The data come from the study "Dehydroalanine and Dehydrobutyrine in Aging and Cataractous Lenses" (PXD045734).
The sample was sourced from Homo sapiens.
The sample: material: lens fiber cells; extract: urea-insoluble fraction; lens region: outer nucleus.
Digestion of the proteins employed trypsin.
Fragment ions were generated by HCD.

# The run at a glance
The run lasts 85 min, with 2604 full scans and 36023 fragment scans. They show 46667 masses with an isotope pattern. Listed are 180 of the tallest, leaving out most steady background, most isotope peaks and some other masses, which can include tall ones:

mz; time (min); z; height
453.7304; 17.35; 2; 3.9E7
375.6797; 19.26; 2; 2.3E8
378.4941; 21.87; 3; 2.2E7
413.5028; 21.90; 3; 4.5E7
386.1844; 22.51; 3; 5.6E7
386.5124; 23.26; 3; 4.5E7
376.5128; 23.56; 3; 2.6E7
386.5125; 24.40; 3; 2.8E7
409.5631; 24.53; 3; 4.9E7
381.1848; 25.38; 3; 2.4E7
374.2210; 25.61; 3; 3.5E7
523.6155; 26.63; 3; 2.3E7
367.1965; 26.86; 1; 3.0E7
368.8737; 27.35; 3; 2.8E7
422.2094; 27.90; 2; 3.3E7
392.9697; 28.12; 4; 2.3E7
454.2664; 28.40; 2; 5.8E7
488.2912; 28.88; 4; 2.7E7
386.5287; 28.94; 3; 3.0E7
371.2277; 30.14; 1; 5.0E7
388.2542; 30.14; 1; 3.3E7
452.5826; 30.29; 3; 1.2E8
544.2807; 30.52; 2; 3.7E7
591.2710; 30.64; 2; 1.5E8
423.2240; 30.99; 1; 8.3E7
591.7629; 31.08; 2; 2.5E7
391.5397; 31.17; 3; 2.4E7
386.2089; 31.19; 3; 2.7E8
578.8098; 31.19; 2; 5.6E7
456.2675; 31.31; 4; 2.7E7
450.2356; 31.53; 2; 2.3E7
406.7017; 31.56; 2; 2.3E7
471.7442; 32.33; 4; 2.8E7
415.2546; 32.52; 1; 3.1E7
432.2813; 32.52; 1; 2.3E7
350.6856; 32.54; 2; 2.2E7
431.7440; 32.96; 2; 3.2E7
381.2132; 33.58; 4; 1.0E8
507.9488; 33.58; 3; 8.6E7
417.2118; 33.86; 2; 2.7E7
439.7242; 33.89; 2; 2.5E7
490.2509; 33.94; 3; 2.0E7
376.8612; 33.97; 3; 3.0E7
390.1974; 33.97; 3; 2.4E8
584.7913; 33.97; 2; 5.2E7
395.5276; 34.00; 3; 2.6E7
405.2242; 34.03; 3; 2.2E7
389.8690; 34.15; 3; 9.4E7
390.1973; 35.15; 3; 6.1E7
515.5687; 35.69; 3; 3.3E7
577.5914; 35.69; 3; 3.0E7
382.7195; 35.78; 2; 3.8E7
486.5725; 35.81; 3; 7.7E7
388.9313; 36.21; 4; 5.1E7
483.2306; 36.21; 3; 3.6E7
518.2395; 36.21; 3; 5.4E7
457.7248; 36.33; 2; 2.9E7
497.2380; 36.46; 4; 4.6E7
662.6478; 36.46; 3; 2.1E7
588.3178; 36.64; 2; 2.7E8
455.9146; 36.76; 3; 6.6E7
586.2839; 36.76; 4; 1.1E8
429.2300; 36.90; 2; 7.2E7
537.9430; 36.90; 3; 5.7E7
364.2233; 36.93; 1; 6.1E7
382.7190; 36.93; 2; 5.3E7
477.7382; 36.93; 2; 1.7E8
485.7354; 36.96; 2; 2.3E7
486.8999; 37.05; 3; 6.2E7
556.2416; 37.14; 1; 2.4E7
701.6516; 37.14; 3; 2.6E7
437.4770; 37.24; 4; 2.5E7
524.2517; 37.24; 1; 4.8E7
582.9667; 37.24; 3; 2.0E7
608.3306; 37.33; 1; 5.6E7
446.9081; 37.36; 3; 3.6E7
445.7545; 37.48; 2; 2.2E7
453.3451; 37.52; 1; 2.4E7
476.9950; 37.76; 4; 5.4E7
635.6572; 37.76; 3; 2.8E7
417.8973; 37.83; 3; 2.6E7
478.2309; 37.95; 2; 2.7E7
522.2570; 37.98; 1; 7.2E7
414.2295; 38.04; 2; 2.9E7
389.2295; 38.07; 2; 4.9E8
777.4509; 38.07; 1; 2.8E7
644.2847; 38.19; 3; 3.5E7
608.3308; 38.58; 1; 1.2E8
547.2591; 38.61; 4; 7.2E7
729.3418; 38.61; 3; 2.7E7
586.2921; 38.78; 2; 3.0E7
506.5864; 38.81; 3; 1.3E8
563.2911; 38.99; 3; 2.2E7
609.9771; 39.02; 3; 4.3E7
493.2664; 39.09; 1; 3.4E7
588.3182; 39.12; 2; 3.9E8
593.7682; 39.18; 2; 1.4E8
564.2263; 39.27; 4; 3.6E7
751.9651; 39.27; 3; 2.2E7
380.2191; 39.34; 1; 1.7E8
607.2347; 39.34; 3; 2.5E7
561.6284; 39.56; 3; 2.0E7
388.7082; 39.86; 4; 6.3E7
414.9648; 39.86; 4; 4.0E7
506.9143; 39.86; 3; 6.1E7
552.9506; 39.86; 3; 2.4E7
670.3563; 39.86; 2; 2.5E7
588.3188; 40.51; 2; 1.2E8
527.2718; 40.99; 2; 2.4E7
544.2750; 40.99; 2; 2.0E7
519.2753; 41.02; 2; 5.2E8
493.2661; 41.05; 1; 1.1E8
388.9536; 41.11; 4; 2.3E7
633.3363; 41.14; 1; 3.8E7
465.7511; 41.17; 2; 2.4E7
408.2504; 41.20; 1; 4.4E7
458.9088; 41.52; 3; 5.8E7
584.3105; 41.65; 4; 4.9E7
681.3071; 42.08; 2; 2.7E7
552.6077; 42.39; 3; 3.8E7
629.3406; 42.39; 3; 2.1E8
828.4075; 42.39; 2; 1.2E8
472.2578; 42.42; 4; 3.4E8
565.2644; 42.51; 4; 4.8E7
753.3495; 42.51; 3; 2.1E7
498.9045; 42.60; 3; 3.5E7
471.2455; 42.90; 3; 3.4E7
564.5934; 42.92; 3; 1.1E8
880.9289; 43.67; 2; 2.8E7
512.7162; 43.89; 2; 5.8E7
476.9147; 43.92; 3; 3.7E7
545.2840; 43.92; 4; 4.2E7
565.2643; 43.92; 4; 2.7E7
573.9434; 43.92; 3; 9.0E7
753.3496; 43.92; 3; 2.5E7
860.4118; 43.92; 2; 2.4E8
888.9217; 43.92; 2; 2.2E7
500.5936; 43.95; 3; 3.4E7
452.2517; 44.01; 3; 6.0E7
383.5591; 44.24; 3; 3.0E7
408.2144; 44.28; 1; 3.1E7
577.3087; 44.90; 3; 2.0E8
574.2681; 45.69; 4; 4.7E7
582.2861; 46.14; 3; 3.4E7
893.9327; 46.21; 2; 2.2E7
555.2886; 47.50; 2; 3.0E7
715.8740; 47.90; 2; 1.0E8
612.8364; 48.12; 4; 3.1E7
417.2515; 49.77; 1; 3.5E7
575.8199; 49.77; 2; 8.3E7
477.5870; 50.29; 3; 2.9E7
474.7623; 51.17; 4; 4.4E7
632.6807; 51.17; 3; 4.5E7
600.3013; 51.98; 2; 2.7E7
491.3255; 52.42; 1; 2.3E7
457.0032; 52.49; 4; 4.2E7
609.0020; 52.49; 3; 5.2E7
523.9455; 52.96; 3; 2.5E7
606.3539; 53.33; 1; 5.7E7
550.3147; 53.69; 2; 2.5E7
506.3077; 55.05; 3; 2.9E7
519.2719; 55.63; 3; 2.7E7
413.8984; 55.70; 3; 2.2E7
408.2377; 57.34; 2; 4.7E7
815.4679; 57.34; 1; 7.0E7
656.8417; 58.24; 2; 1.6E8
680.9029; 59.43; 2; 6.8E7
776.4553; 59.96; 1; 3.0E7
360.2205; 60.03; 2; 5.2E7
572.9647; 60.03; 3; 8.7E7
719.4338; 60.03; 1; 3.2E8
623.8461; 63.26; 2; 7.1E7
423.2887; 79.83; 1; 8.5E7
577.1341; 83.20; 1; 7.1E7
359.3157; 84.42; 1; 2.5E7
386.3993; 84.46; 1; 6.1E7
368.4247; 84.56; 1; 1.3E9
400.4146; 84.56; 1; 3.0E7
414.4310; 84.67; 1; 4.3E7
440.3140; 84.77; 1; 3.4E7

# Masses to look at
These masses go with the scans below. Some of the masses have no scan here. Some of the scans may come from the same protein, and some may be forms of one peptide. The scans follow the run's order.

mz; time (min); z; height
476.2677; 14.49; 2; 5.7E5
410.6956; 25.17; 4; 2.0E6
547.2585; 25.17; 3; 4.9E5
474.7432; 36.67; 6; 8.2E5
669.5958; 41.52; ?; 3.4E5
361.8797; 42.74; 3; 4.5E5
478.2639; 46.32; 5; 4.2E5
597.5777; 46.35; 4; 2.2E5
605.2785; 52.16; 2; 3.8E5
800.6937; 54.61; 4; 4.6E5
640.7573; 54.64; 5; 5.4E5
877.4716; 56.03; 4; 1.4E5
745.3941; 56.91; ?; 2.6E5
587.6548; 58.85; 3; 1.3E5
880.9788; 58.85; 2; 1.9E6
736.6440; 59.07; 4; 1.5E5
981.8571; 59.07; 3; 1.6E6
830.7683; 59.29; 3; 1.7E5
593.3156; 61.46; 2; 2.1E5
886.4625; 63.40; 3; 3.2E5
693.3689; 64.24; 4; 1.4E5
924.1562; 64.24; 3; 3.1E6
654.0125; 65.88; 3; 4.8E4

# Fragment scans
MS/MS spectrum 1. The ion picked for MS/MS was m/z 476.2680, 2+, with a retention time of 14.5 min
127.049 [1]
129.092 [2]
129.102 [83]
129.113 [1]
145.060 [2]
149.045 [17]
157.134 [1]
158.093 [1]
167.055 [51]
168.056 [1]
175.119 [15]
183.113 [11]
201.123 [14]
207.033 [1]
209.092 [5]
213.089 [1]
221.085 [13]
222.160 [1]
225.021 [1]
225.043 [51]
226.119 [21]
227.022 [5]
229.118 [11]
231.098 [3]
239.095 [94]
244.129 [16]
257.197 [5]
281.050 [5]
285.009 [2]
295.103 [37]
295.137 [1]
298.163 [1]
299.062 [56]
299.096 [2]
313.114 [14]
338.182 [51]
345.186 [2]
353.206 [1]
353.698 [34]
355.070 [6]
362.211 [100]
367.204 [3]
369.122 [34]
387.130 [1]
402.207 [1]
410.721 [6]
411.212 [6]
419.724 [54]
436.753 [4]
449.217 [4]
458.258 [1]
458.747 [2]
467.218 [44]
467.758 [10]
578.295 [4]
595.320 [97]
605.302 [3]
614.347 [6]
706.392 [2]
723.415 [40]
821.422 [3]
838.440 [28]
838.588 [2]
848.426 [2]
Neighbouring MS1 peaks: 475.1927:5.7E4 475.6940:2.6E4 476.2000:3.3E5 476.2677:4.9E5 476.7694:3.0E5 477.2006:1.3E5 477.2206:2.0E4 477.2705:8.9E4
Best candidate: DLKKQ[Deamidated]YR (0.70); alternatively LDKKQ[Deamidated]YR (0.25)
These differ by one swap of neighbours.
Marked peaks, taking the likeliest candidate: [(129.113, "Imm-R"), (158.093, "y1-17"), (175.119, "y1"), (201.123, "a2"), (229.118, "b2"), (298.163, "y4(2+)"), (338.182, "y2"), (353.698, "y5-17(2+)"), (362.211, "y5(2+)"), (449.217, "y3-18"), (467.758, "precursor-17(2+)"), (578.295, "y4-17"), (595.320, "y4"), (614.347, "b5"), (706.392, "y5-17"), (723.415, "y5")]

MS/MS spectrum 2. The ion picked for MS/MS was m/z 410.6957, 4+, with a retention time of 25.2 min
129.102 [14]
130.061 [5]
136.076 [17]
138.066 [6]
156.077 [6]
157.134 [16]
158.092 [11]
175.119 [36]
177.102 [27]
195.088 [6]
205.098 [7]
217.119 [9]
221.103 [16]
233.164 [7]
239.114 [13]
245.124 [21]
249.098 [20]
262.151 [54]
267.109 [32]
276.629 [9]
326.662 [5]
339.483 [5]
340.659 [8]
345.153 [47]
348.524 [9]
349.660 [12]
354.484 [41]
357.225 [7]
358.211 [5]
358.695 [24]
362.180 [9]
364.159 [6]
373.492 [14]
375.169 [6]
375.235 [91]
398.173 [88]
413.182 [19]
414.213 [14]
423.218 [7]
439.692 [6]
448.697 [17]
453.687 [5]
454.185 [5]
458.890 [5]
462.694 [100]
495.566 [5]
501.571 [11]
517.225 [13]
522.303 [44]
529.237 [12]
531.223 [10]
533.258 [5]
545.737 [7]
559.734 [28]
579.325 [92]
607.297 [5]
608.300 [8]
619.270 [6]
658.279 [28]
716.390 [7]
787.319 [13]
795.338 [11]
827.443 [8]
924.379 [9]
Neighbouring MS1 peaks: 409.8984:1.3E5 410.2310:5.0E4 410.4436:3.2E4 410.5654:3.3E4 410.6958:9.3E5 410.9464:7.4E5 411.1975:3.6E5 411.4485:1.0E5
Best candidate: HEERQDEHGFISR (0.99)
Marked peaks: [(158.092, "y1-17"), (175.119, "y1"), (177.102, "int GF-28"), (195.088, "int HG"), (205.098, "int GF"), (239.114, "a2"), (245.124, "y2-17"), (249.098, "b2-18"), (262.151, "y2"), (267.109, "b2"), (276.629, "b4(2+)"), (340.659, "b5(2+)"), (354.484, "b8(3+)"), (357.225, "y3-18"), (358.211, "y3-17"), (358.695, "y6(2+)"), (373.492, "b9(3+)"), (375.235, "y3"), (398.173, "b6(2+)"), (414.213, "y7-18(2+)"), (423.218, "y7(2+)"), (453.687, "b7-18(2+)"), (454.185, "b7-17(2+)"), (462.694, "b7(2+)"), (501.571, "y12(3+)"), (522.303, "y4"), (529.237, "int ERQD"), (531.223, "b8(2+)"), (559.734, "b9(2+)"), (579.325, "y5"), (716.390, "y6"), (795.338, "b6"), (924.379, "b7")]

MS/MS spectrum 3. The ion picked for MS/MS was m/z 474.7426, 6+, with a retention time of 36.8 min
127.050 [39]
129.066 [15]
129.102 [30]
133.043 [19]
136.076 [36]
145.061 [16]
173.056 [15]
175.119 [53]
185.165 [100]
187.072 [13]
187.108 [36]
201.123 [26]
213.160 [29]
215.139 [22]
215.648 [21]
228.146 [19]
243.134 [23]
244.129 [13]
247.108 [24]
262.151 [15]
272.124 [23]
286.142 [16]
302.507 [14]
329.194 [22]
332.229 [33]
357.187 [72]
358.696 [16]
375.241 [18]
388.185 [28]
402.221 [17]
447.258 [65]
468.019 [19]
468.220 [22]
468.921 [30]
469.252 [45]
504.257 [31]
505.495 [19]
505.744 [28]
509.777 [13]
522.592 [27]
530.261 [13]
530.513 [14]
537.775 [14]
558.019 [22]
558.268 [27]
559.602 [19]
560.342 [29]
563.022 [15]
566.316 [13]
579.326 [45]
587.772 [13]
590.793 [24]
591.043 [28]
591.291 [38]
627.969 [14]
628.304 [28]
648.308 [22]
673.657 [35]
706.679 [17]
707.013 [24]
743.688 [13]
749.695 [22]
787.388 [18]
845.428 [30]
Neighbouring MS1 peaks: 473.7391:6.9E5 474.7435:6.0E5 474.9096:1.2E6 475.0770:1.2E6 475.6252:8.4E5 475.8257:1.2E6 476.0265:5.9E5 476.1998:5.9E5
Best candidate: VLGDVIEVHGK[Carbamidomethyl]HEERQDEHGFISR (0.15); alternatively VLGDVIEVHGKH[Carbamidomethyl]EERQDEHGFISR (0.10); alternatively VLGDVIEVH[Carbamidomethyl]GKHEERQDEHGFISR (0.10); alternatively VLGDVIEVHGKHEERQD[Carbamidomethyl]EHGFISR (0.05)
The doubt is over which residue is modified.
Marked peaks, taking the likeliest candidate: [(175.119, "y1"), (185.165, "a2"), (213.160, "b2"), (262.151, "y2"), (272.124, "int GDV"), (286.142, "int LGD"), (358.696, "y6(2+)"), (579.326, "y5"), (627.969, "y15(3+)"), (628.304, "y15(3+)+i"), (673.657, "y16(3+)"), (706.679, "y17(3+)"), (707.013, "y17(3+)+i"), (749.695, "y18(3+)"), (787.388, "y19(3+)"), (845.428, "y7")]

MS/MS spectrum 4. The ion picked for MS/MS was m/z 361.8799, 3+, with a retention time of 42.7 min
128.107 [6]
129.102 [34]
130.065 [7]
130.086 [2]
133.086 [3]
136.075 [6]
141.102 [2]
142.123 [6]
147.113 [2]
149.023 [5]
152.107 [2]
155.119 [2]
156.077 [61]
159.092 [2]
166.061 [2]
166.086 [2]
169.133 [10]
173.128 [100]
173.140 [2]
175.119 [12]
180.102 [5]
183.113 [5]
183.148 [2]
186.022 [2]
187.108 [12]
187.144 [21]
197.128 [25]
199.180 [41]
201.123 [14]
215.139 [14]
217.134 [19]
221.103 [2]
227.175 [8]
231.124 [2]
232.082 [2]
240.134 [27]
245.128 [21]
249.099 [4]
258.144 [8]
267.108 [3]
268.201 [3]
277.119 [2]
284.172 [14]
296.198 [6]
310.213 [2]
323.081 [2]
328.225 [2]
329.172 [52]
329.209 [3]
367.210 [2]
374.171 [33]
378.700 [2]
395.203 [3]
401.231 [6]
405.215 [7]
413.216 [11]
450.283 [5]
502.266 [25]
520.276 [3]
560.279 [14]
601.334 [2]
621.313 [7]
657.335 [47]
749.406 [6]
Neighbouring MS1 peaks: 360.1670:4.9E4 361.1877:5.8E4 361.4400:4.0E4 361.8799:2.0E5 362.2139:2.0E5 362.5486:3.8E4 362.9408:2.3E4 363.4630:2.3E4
Best candidate: LLTVPFEKH (0.99)
Marked peaks: [(156.077, "y1"), (199.180, "a2"), (227.175, "b2"), (284.172, "y2"), (310.213, "b3-18"), (328.225, "b3"), (329.172, "y5(2+)"), (374.171, "int PFE"), (395.203, "y3-18"), (405.215, "int FEK"), (413.216, "y3"), (502.266, "int PFEK"), (560.279, "y4"), (657.335, "y5")]

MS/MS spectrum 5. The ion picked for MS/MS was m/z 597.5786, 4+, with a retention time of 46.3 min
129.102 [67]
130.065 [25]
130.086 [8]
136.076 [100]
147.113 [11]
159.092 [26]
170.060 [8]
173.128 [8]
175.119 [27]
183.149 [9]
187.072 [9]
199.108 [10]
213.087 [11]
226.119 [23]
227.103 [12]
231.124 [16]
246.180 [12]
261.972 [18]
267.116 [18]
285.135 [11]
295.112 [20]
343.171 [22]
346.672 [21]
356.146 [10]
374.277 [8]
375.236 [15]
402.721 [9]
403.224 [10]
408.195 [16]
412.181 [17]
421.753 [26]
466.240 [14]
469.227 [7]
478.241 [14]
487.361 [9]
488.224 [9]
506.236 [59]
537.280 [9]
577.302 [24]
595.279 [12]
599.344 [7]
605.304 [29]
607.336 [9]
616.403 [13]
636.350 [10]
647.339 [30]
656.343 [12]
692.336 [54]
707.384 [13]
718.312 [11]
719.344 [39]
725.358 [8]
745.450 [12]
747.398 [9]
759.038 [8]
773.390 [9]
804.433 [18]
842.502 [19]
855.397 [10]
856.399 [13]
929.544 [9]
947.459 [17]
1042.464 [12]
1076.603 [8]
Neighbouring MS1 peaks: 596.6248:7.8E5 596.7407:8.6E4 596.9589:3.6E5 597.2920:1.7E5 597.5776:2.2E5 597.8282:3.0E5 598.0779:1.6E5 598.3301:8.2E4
Best candidate: DRFSVNLDVKHFSPEELKVK (0.99)
Marked peaks: [(129.102, "y1-18"), (130.086, "y1-17"), (147.113, "y1"), (246.180, "y2"), (356.146, "int PEE"), (374.277, "y3"), (421.753, "y7(2+)"), (469.227, "int PEEL"), (478.241, "a4"), (487.361, "y4"), (488.224, "b4-18"), (506.236, "b4"), (605.304, "b5"), (607.336, "y10(2+)"), (616.403, "y5"), (647.339, "b11-18(2+)"), (656.343, "b11(2+)"), (719.344, "b6"), (745.450, "y6"), (773.390, "b13(2+)"), (842.502, "y7"), (929.544, "y8"), (947.459, "b8"), (1076.603, "y9")]

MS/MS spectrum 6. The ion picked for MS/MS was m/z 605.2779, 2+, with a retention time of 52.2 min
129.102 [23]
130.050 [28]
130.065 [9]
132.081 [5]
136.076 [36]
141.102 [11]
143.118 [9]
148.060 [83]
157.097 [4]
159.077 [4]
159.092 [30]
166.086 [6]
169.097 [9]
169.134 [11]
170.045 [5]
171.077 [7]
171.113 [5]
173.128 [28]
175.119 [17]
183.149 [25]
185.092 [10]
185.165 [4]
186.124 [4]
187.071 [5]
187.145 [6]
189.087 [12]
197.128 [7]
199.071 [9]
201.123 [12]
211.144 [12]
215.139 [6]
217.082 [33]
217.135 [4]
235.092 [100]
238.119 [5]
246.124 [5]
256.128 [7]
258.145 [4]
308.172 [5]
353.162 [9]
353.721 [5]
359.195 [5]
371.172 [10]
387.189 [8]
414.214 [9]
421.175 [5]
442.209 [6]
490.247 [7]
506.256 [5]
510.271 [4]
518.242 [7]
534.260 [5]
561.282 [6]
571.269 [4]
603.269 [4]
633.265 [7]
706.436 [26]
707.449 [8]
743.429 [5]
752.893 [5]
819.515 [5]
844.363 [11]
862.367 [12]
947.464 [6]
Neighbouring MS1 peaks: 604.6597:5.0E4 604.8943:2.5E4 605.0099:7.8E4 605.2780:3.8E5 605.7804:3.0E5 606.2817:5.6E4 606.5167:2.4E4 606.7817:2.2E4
Best candidate: APSWFDTGLSE (0.99)
Marked peaks: [(130.050, "y1-18"), (141.102, "a2"), (143.118, "int GL-28"), (148.060, "y1"), (157.097, "int PS-28"), (159.077, "int TG"), (159.092, "Imm-W"), (169.097, "b2"), (171.113, "int GL"), (173.128, "int LS-28"), (185.092, "int PS"), (201.123, "int LS"), (217.082, "y2-18"), (235.092, "y2"), (238.119, "b3-18"), (256.128, "b3"), (258.145, "int GLS"), (353.162, "int PSW-18"), (359.195, "int TGLS"), (371.172, "int PSW"), (387.189, "y4-18"), (414.214, "a4"), (421.175, "int FDTG"), (442.209, "b4"), (518.242, "int PSWF"), (571.269, "b5-18"), (633.265, "int PSWFD"), (844.363, "b8-18"), (862.367, "b8")]

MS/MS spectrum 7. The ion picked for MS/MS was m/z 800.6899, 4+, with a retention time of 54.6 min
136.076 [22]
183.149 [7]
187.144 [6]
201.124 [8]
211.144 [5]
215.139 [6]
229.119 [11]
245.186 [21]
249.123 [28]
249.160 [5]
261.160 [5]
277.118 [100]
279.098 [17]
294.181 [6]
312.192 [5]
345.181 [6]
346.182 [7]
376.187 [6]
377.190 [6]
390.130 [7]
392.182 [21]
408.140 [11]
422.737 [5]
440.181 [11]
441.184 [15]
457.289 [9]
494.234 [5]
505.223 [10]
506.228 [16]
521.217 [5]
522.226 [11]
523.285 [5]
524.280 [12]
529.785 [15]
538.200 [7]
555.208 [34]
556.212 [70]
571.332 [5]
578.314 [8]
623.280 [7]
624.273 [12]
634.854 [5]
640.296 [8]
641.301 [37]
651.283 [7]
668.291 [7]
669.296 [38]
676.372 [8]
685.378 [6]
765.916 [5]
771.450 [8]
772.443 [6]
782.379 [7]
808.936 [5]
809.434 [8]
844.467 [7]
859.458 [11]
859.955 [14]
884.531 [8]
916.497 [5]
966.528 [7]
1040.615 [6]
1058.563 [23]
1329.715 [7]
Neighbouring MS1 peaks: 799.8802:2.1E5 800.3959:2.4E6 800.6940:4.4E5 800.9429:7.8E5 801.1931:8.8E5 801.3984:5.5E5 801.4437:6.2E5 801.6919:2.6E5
Best candidate: KYRIPADVDPLTITSSLSSDGVLTVNGPRK (0.90)
Marked peaks: [(136.076, "Imm-Y"), (294.181, "int PLT-18"), (312.192, "int PLT"), (422.737, "b7(2+)"), (457.289, "y4"), (529.785, "b9(2+)"), (571.332, "y5"), (578.314, "b10(2+)"), (634.854, "b11(2+)"), (676.372, "b12-18(2+)"), (685.378, "b12(2+)"), (771.450, "y7"), (808.936, "y16(2+)"), (809.434, "y16(2+)+i"), (844.467, "b7"), (859.458, "y17(2+)"), (859.955, "y17(2+)+i"), (884.531, "y8"), (966.528, "y19(2+)"), (1040.615, "y10"), (1058.563, "b9"), (1329.715, "y13")]

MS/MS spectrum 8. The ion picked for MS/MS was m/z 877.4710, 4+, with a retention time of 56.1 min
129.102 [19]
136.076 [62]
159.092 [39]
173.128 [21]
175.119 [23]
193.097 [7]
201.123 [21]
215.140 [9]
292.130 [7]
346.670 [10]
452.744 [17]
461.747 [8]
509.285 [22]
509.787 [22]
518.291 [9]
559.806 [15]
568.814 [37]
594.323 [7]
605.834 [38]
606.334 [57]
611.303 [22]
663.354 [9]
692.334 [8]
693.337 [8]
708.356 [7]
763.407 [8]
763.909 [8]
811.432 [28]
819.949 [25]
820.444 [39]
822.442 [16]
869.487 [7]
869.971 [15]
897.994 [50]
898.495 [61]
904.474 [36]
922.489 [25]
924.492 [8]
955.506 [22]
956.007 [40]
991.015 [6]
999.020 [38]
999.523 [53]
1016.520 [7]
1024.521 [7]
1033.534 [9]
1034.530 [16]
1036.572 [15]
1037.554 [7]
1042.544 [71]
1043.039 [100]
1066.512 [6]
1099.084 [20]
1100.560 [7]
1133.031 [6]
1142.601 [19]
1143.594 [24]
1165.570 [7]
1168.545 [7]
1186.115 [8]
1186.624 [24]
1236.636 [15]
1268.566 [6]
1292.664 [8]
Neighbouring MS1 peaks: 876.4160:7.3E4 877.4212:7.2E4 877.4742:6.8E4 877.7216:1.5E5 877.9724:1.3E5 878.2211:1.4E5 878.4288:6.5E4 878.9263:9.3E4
Best candidate: IPADVDPLTITSSLSSDGVLTVN[Deamidated]GPRKQVSGPER (0.90); alternatively IPADVDPLTITSSLSSDGVLTVNGPRKQ[Deamidated]VSGPER (0.05)
The doubt is over which residue is modified.
Marked peaks, taking the likeliest candidate: [(175.119, "y1"), (568.814, "y10-17(2+)"), (605.834, "y11(2+)"), (611.303, "b6"), (663.354, "y12(2+)"), (708.356, "b7"), (763.407, "y14(2+)"), (763.909, "y14(2+)+i"), (811.432, "y15-17(2+)"), (819.949, "y15(2+)"), (820.444, "y15(2+)+i"), (869.487, "y16(2+)"), (897.994, "y17(2+)"), (898.495, "y17(2+)+i"), (904.474, "b9-18"), (922.489, "b9"), (955.506, "y18(2+)"), (956.007, "y18(2+)+i"), (999.020, "y19(2+)"), (999.523, "y19(2+)+i"), (1033.534, "y20-18(2+)"), (1037.554, "y30(3+)"), (1042.544, "y20(2+)"), (1043.039, "y20(2+)+i"), (1099.084, "y21(2+)"), (1142.601, "y22(2+)"), (1186.115, "y23(2+)"), (1236.636, "y24(2+)"), (1292.664, "b13-18")]

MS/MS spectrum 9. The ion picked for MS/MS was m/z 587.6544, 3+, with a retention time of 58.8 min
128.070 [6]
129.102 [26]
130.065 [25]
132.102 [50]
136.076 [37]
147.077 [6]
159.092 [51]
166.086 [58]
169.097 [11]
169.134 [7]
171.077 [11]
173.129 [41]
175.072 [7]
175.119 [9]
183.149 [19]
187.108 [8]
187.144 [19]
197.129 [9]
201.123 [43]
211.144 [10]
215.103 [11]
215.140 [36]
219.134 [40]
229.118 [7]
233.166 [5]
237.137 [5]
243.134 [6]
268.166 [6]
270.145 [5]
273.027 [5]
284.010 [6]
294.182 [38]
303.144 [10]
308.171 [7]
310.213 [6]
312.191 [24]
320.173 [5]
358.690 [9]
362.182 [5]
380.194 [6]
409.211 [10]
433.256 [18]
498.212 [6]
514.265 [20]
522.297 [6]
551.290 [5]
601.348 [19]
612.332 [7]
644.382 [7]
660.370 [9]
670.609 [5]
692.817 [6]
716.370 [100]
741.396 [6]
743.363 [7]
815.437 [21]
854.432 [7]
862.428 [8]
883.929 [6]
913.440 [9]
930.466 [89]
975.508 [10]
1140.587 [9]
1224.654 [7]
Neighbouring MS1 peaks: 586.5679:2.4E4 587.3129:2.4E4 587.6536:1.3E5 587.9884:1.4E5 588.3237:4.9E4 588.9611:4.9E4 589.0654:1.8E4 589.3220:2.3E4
Best candidate: YRIPADVDPLTITSSL (0.99)
Marked peaks: [(132.102, "y1"), (136.076, "Imm-Y"), (147.077, "int SS-28"), (169.097, "int PA"), (175.072, "int SS"), (183.149, "int IP-28"), (187.108, "int DV-28"), (187.144, "int LT-28"), (197.129, "int LT-18"), (201.123, "y2-18"), (211.144, "int IP"), (215.103, "int DV"), (215.140, "int LT"), (219.134, "y2"), (294.182, "int PLT-18"), (303.144, "b2-17"), (312.191, "int PLT"), (320.173, "b2"), (358.690, "b6(2+)"), (433.256, "b3"), (514.265, "b9(2+)"), (601.348, "b5"), (612.332, "b11-18(2+)"), (716.370, "b6"), (815.437, "b7"), (913.440, "b8-17"), (930.466, "b8"), (1140.587, "b10")]

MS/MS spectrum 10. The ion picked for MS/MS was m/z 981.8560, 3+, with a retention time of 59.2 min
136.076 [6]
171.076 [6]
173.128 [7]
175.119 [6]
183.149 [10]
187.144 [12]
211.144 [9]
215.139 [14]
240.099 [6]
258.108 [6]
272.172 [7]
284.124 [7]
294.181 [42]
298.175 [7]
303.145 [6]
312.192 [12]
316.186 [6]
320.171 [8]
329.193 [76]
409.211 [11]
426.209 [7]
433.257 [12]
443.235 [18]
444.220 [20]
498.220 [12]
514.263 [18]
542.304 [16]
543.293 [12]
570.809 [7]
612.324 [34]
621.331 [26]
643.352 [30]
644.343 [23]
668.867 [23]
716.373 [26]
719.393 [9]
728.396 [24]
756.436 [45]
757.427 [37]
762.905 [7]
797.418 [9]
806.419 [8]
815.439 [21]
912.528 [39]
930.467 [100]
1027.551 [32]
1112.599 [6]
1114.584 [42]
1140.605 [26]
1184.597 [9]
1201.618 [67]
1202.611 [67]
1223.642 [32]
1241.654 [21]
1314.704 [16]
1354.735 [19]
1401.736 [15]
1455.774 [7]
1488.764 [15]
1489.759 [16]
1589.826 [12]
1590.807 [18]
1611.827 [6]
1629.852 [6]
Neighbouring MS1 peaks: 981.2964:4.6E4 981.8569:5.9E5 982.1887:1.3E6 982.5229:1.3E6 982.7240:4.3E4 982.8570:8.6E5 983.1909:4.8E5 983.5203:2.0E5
Relative to scan 9, this peptide measures about 1182.60 Da heavier. The peaks in common include scan 9's b2, b3, b6, b7, b8, b9(2+) and b10. Shifted by that mass: that scan's y1 to 1314.704 (y13 here), y2 to 1401.736 (y14 here).
Best candidate: YRIPADVDPLTITSSLSSDGVLTVNGPR (0.99)
Marked peaks: [(136.076, "Imm-Y"), (175.119, "y1"), (183.149, "int IP-28"), (187.144, "int LT-28"), (211.144, "int IP"), (215.139, "int LT"), (272.172, "y2"), (284.124, "int PAD"), (294.181, "int PLT-18"), (298.175, "int TIT-18"), (303.145, "b2-17"), (312.192, "int PLT"), (316.186, "int TIT"), (320.171, "b2"), (329.193, "y3"), (426.209, "y4-17"), (433.257, "b3"), (443.235, "y4"), (498.220, "int PADVD"), (514.263, "b9(2+)"), (542.304, "y5"), (570.809, "b10(2+)"), (612.324, "b11-18(2+)"), (621.331, "b11(2+)"), (643.352, "y6"), (668.867, "b12-18(2+)"), (716.373, "b6"), (719.393, "b13-18(2+)"), (728.396, "b13(2+)"), (756.436, "y7"), (762.905, "b14-18(2+)"), (806.419, "b15-18(2+)"), (815.439, "b7"), (912.528, "y9"), (930.467, "b8"), (1027.551, "y10"), (1114.584, "y11"), (1140.605, "b10"), (1184.597, "y12-17"), (1201.618, "y12"), (1202.611, "y12+i"), (1223.642, "b11-18"), (1241.654, "b11"), (1314.704, "y13"), (1354.735, "b12"), (1401.736, "y14"), (1455.774, "b13"), (1488.764, "y15"), (1489.759, "y15+i"), (1589.826, "y16"), (1611.827, "b15-18"), (1629.852, "b15")]

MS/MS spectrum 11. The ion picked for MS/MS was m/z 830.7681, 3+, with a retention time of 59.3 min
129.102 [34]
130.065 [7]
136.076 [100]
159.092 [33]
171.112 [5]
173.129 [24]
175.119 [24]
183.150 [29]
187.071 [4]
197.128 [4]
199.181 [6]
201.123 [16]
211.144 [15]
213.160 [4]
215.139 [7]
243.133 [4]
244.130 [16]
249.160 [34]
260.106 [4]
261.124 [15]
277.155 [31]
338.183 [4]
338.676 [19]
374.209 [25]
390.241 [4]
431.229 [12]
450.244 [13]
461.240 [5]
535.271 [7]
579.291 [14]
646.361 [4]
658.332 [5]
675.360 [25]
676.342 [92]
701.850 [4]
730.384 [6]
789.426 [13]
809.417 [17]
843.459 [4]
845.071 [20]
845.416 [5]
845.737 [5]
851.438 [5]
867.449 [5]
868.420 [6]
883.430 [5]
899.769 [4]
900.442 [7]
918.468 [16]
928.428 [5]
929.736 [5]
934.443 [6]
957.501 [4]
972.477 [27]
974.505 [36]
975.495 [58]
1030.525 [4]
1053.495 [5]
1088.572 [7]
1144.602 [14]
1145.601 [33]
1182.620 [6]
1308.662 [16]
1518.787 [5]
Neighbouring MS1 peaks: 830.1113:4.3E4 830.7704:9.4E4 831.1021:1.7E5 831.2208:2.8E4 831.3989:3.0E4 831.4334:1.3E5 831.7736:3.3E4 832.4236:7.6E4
Best candidate: YGKSPYLYPLYGLGELPQ[Deamidated]GFAR (0.98)
Marked peaks: [(136.076, "Imm-Y"), (171.112, "int GL"), (175.119, "y1"), (183.150, "int PL-28"), (187.071, "int GE"), (211.144, "int PL"), (215.139, "int EL-28"), (243.133, "int EL"), (249.160, "int YL-28"), (261.124, "int PY"), (277.155, "int YL"), (338.676, "y6(2+)"), (374.209, "int PYL"), (431.229, "int PLYG"), (450.244, "y4"), (461.240, "int SPYL"), (535.271, "b9(2+)"), (579.291, "y5"), (676.342, "y6"), (701.850, "b12(2+)"), (789.426, "y7"), (809.417, "b7"), (851.438, "b15(2+)"), (900.442, "y8-18"), (918.468, "y8"), (972.477, "b8"), (975.495, "y9"), (1088.572, "y10"), (1145.601, "y11"), (1182.620, "b10"), (1308.662, "y12"), (1518.787, "y14")]

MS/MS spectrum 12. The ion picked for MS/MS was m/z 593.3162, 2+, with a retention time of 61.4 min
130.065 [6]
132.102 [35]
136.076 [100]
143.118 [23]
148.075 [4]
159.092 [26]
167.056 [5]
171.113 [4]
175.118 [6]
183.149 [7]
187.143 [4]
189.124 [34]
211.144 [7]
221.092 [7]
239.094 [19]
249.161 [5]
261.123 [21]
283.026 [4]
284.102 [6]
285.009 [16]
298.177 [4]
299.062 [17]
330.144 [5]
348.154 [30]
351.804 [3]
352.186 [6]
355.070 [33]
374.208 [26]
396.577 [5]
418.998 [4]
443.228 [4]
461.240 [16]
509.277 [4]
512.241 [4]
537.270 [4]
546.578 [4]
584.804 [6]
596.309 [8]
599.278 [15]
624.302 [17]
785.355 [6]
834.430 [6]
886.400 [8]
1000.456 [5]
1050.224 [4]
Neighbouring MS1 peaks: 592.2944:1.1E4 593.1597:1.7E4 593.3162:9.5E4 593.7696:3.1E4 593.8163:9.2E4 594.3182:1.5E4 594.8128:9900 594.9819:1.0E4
Best candidate: SPYLYPLYGL (0.99)
Marked peaks: [(132.102, "y1"), (136.076, "Imm-Y"), (171.113, "y2-18"), (183.149, "int PL-28"), (189.124, "y2"), (211.144, "int PL"), (221.092, "int YG"), (261.123, "int PY"), (330.144, "b3-18"), (348.154, "b3"), (352.186, "y3"), (374.208, "int PYL"), (443.228, "b4-18"), (461.240, "b4"), (537.270, "int PYLY"), (584.804, "precursor-17(2+)"), (596.309, "a5"), (624.302, "b5"), (834.430, "b7")]

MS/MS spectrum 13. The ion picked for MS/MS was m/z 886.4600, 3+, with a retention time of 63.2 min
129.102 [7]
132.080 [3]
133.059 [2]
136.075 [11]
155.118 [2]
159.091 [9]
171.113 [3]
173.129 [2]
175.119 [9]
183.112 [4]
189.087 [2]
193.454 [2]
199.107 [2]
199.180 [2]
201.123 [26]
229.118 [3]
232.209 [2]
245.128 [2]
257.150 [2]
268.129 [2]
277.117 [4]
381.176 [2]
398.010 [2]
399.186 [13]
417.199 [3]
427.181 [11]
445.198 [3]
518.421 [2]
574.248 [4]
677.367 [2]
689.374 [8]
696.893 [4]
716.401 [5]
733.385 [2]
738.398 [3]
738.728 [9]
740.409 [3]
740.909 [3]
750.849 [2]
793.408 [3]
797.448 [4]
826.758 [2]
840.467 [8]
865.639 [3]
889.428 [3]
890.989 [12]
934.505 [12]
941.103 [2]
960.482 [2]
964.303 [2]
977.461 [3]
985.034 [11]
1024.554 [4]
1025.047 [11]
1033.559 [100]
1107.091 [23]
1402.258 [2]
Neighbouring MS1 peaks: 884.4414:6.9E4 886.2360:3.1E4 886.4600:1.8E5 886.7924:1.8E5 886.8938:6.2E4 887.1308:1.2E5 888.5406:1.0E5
Best candidate: ESDLFPTSTSLSPFYLRPPSFLR (0.90)
Marked peaks: [(136.075, "Imm-Y"), (171.113, "int PT-28"), (173.129, "int SL-28"), (175.119, "y1"), (183.112, "int SL-18"), (189.087, "a2"), (199.107, "int PT"), (201.123, "int SL"), (229.118, "int DL"), (245.128, "int FP"), (417.199, "a4"), (427.181, "b4-18"), (445.198, "b4"), (574.248, "b5-18"), (696.893, "y11(2+)"), (716.401, "y6"), (740.409, "y12(2+)"), (740.909, "y12(2+)+i"), (840.467, "y14(2+)"), (890.989, "y15(2+)"), (934.505, "y16(2+)"), (985.034, "y17(2+)"), (1024.554, "y18-18(2+)"), (1025.047, "y18-17(2+)"), (1033.559, "y18(2+)"), (1107.091, "y19(2+)")]

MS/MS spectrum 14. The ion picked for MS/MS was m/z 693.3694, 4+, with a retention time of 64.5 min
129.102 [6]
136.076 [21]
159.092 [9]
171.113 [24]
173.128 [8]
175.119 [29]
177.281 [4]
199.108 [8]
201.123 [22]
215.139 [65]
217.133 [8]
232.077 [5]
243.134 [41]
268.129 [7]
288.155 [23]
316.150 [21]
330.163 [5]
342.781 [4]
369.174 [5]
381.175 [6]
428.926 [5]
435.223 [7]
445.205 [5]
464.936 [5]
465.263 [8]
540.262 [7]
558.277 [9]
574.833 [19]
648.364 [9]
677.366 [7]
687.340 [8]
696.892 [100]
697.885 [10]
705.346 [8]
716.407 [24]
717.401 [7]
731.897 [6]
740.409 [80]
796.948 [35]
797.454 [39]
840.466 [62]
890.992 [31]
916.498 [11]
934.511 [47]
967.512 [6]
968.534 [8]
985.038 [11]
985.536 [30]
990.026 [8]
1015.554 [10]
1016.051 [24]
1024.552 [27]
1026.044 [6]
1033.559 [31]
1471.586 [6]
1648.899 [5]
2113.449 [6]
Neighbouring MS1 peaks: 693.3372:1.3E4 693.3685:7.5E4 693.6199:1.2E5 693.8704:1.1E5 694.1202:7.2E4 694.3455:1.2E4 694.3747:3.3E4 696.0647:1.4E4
Relative to scan 13, this peptide measures about 113.09 Da heavier. Shared peaks include scan 13's y6, y11(2+), y12(2+), y14(2+), y15(2+), y16(2+), y17(2+) and y18(2+). Shifted by that mass: scan 13's b4 to 558.277 (b5 here).
Best candidate: LESDLFPTSTSLSPFYLRPPSFLR (0.99)
Marked peaks: [(136.076, "Imm-Y"), (171.113, "int PT-28"), (173.128, "int SL-28"), (175.119, "y1"), (199.108, "int PT"), (201.123, "int SL"), (215.139, "a2"), (243.134, "b2"), (288.155, "int SLS"), (316.150, "int SDL"), (330.163, "b3"), (464.936, "y11(3+)"), (540.262, "b5-18"), (558.277, "b5"), (574.833, "y9(2+)"), (648.364, "y10(2+)"), (687.340, "b6-18"), (696.892, "y11(2+)"), (705.346, "b6"), (716.407, "y6"), (731.897, "y12-17(2+)"), (740.409, "y12(2+)"), (796.948, "y13(2+)"), (797.454, "y13(2+)+i"), (840.466, "y14(2+)"), (890.992, "y15(2+)"), (934.511, "y16(2+)"), (985.038, "y17(2+)"), (1024.552, "y18-18(2+)"), (1033.559, "y18(2+)")]

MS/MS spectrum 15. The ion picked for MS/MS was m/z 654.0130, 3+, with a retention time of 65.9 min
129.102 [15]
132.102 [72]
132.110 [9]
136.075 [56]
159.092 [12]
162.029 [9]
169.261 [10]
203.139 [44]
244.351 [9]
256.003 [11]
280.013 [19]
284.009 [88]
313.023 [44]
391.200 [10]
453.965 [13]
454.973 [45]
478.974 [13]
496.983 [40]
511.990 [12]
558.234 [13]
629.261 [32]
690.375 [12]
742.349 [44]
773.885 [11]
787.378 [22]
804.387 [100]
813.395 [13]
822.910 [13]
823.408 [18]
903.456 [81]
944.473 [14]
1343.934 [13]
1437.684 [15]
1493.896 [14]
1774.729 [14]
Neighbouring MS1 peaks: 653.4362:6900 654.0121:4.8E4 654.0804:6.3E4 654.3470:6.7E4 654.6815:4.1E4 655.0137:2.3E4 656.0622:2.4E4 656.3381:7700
Best candidate: KFDLGQDVIDFTGHALAL (0.90)
Marked peaks: [(132.102, "y1"), (203.139, "y2"), (391.200, "b3"), (787.378, "b14(2+)"), (804.387, "b7"), (822.910, "b15(2+)"), (823.408, "b15(2+)+i"), (903.456, "b8"), (944.473, "y9")]

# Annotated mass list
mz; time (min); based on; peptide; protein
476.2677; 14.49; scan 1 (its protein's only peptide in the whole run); DLKKQ[Deamidated]YR (uncertain); KIF9, if the peptide is right (rests on one peptide)
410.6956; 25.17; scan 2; HEERQDEHGFISR; CRYAB
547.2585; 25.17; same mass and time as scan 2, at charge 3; HEERQDEHGFISR; CRYAB
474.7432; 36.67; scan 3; VLGDVIEVHGK[Carbamidomethyl]HEERQDEHGFISR (only a guess); CRYAB, if the peptide is right
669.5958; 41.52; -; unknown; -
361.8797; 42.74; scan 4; LLTVPFEKH; PGLS
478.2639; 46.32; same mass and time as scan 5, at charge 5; DRFSVNLDVKHFSPEELKVK; CRYAB
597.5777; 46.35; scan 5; DRFSVNLDVKHFSPEELKVK; CRYAB
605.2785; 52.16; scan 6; APSWFDTGLSE; CRYAB
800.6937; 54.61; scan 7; KYRIPADVDPLTITSSLSSDGVLTVNGPRK; CRYAB
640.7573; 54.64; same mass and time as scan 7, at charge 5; KYRIPADVDPLTITSSLSSDGVLTVNGPRK; CRYAB
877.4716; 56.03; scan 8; IPADVDPLTITSSLSSDGVLTVN[Deamidated]GPRKQVSGPER (site uncertain); CRYAB
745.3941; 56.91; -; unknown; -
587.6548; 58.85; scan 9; YRIPADVDPLTITSSL; CRYAB
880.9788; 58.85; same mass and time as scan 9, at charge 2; YRIPADVDPLTITSSL; CRYAB
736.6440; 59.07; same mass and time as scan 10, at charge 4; YRIPADVDPLTITSSLSSDGVLTVNGPR; CRYAB
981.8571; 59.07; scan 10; YRIPADVDPLTITSSLSSDGVLTVNGPR; CRYAB
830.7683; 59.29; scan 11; YGKSPYLYPLYGLGELPQ[Deamidated]GFAR; GDI1 (or a close relative)
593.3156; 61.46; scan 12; SPYLYPLYGL; GDI1 (or a close relative)
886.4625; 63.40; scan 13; ESDLFPTSTSLSPFYLRPPSFLR; CRYAB
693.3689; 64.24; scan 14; LESDLFPTSTSLSPFYLRPPSFLR; CRYAB
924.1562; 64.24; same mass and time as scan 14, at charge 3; LESDLFPTSTSLSPFYLRPPSFLR; CRYAB
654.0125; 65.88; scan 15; KFDLGQDVIDFTGHALAL; GDI1 (or a close relative)

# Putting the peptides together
- Scans 2, 5, 6, 7, 8, 9, 10, 13 and 14: 9 peptides of Alpha-crystallin B chain (CRYAB, P02511). These scans cover residues 33-67, 73-92, 104-116 and 121-157 of its 175 residues. Scan 3 may belong here too.
- Scans 11, 12 and 15: 3 peptides of Rab GDP dissociation inhibitor alpha (GDI1, P31150). These scans cover residues 174-191 and 219-240 of its 447 residues. Each could also come from a close relative.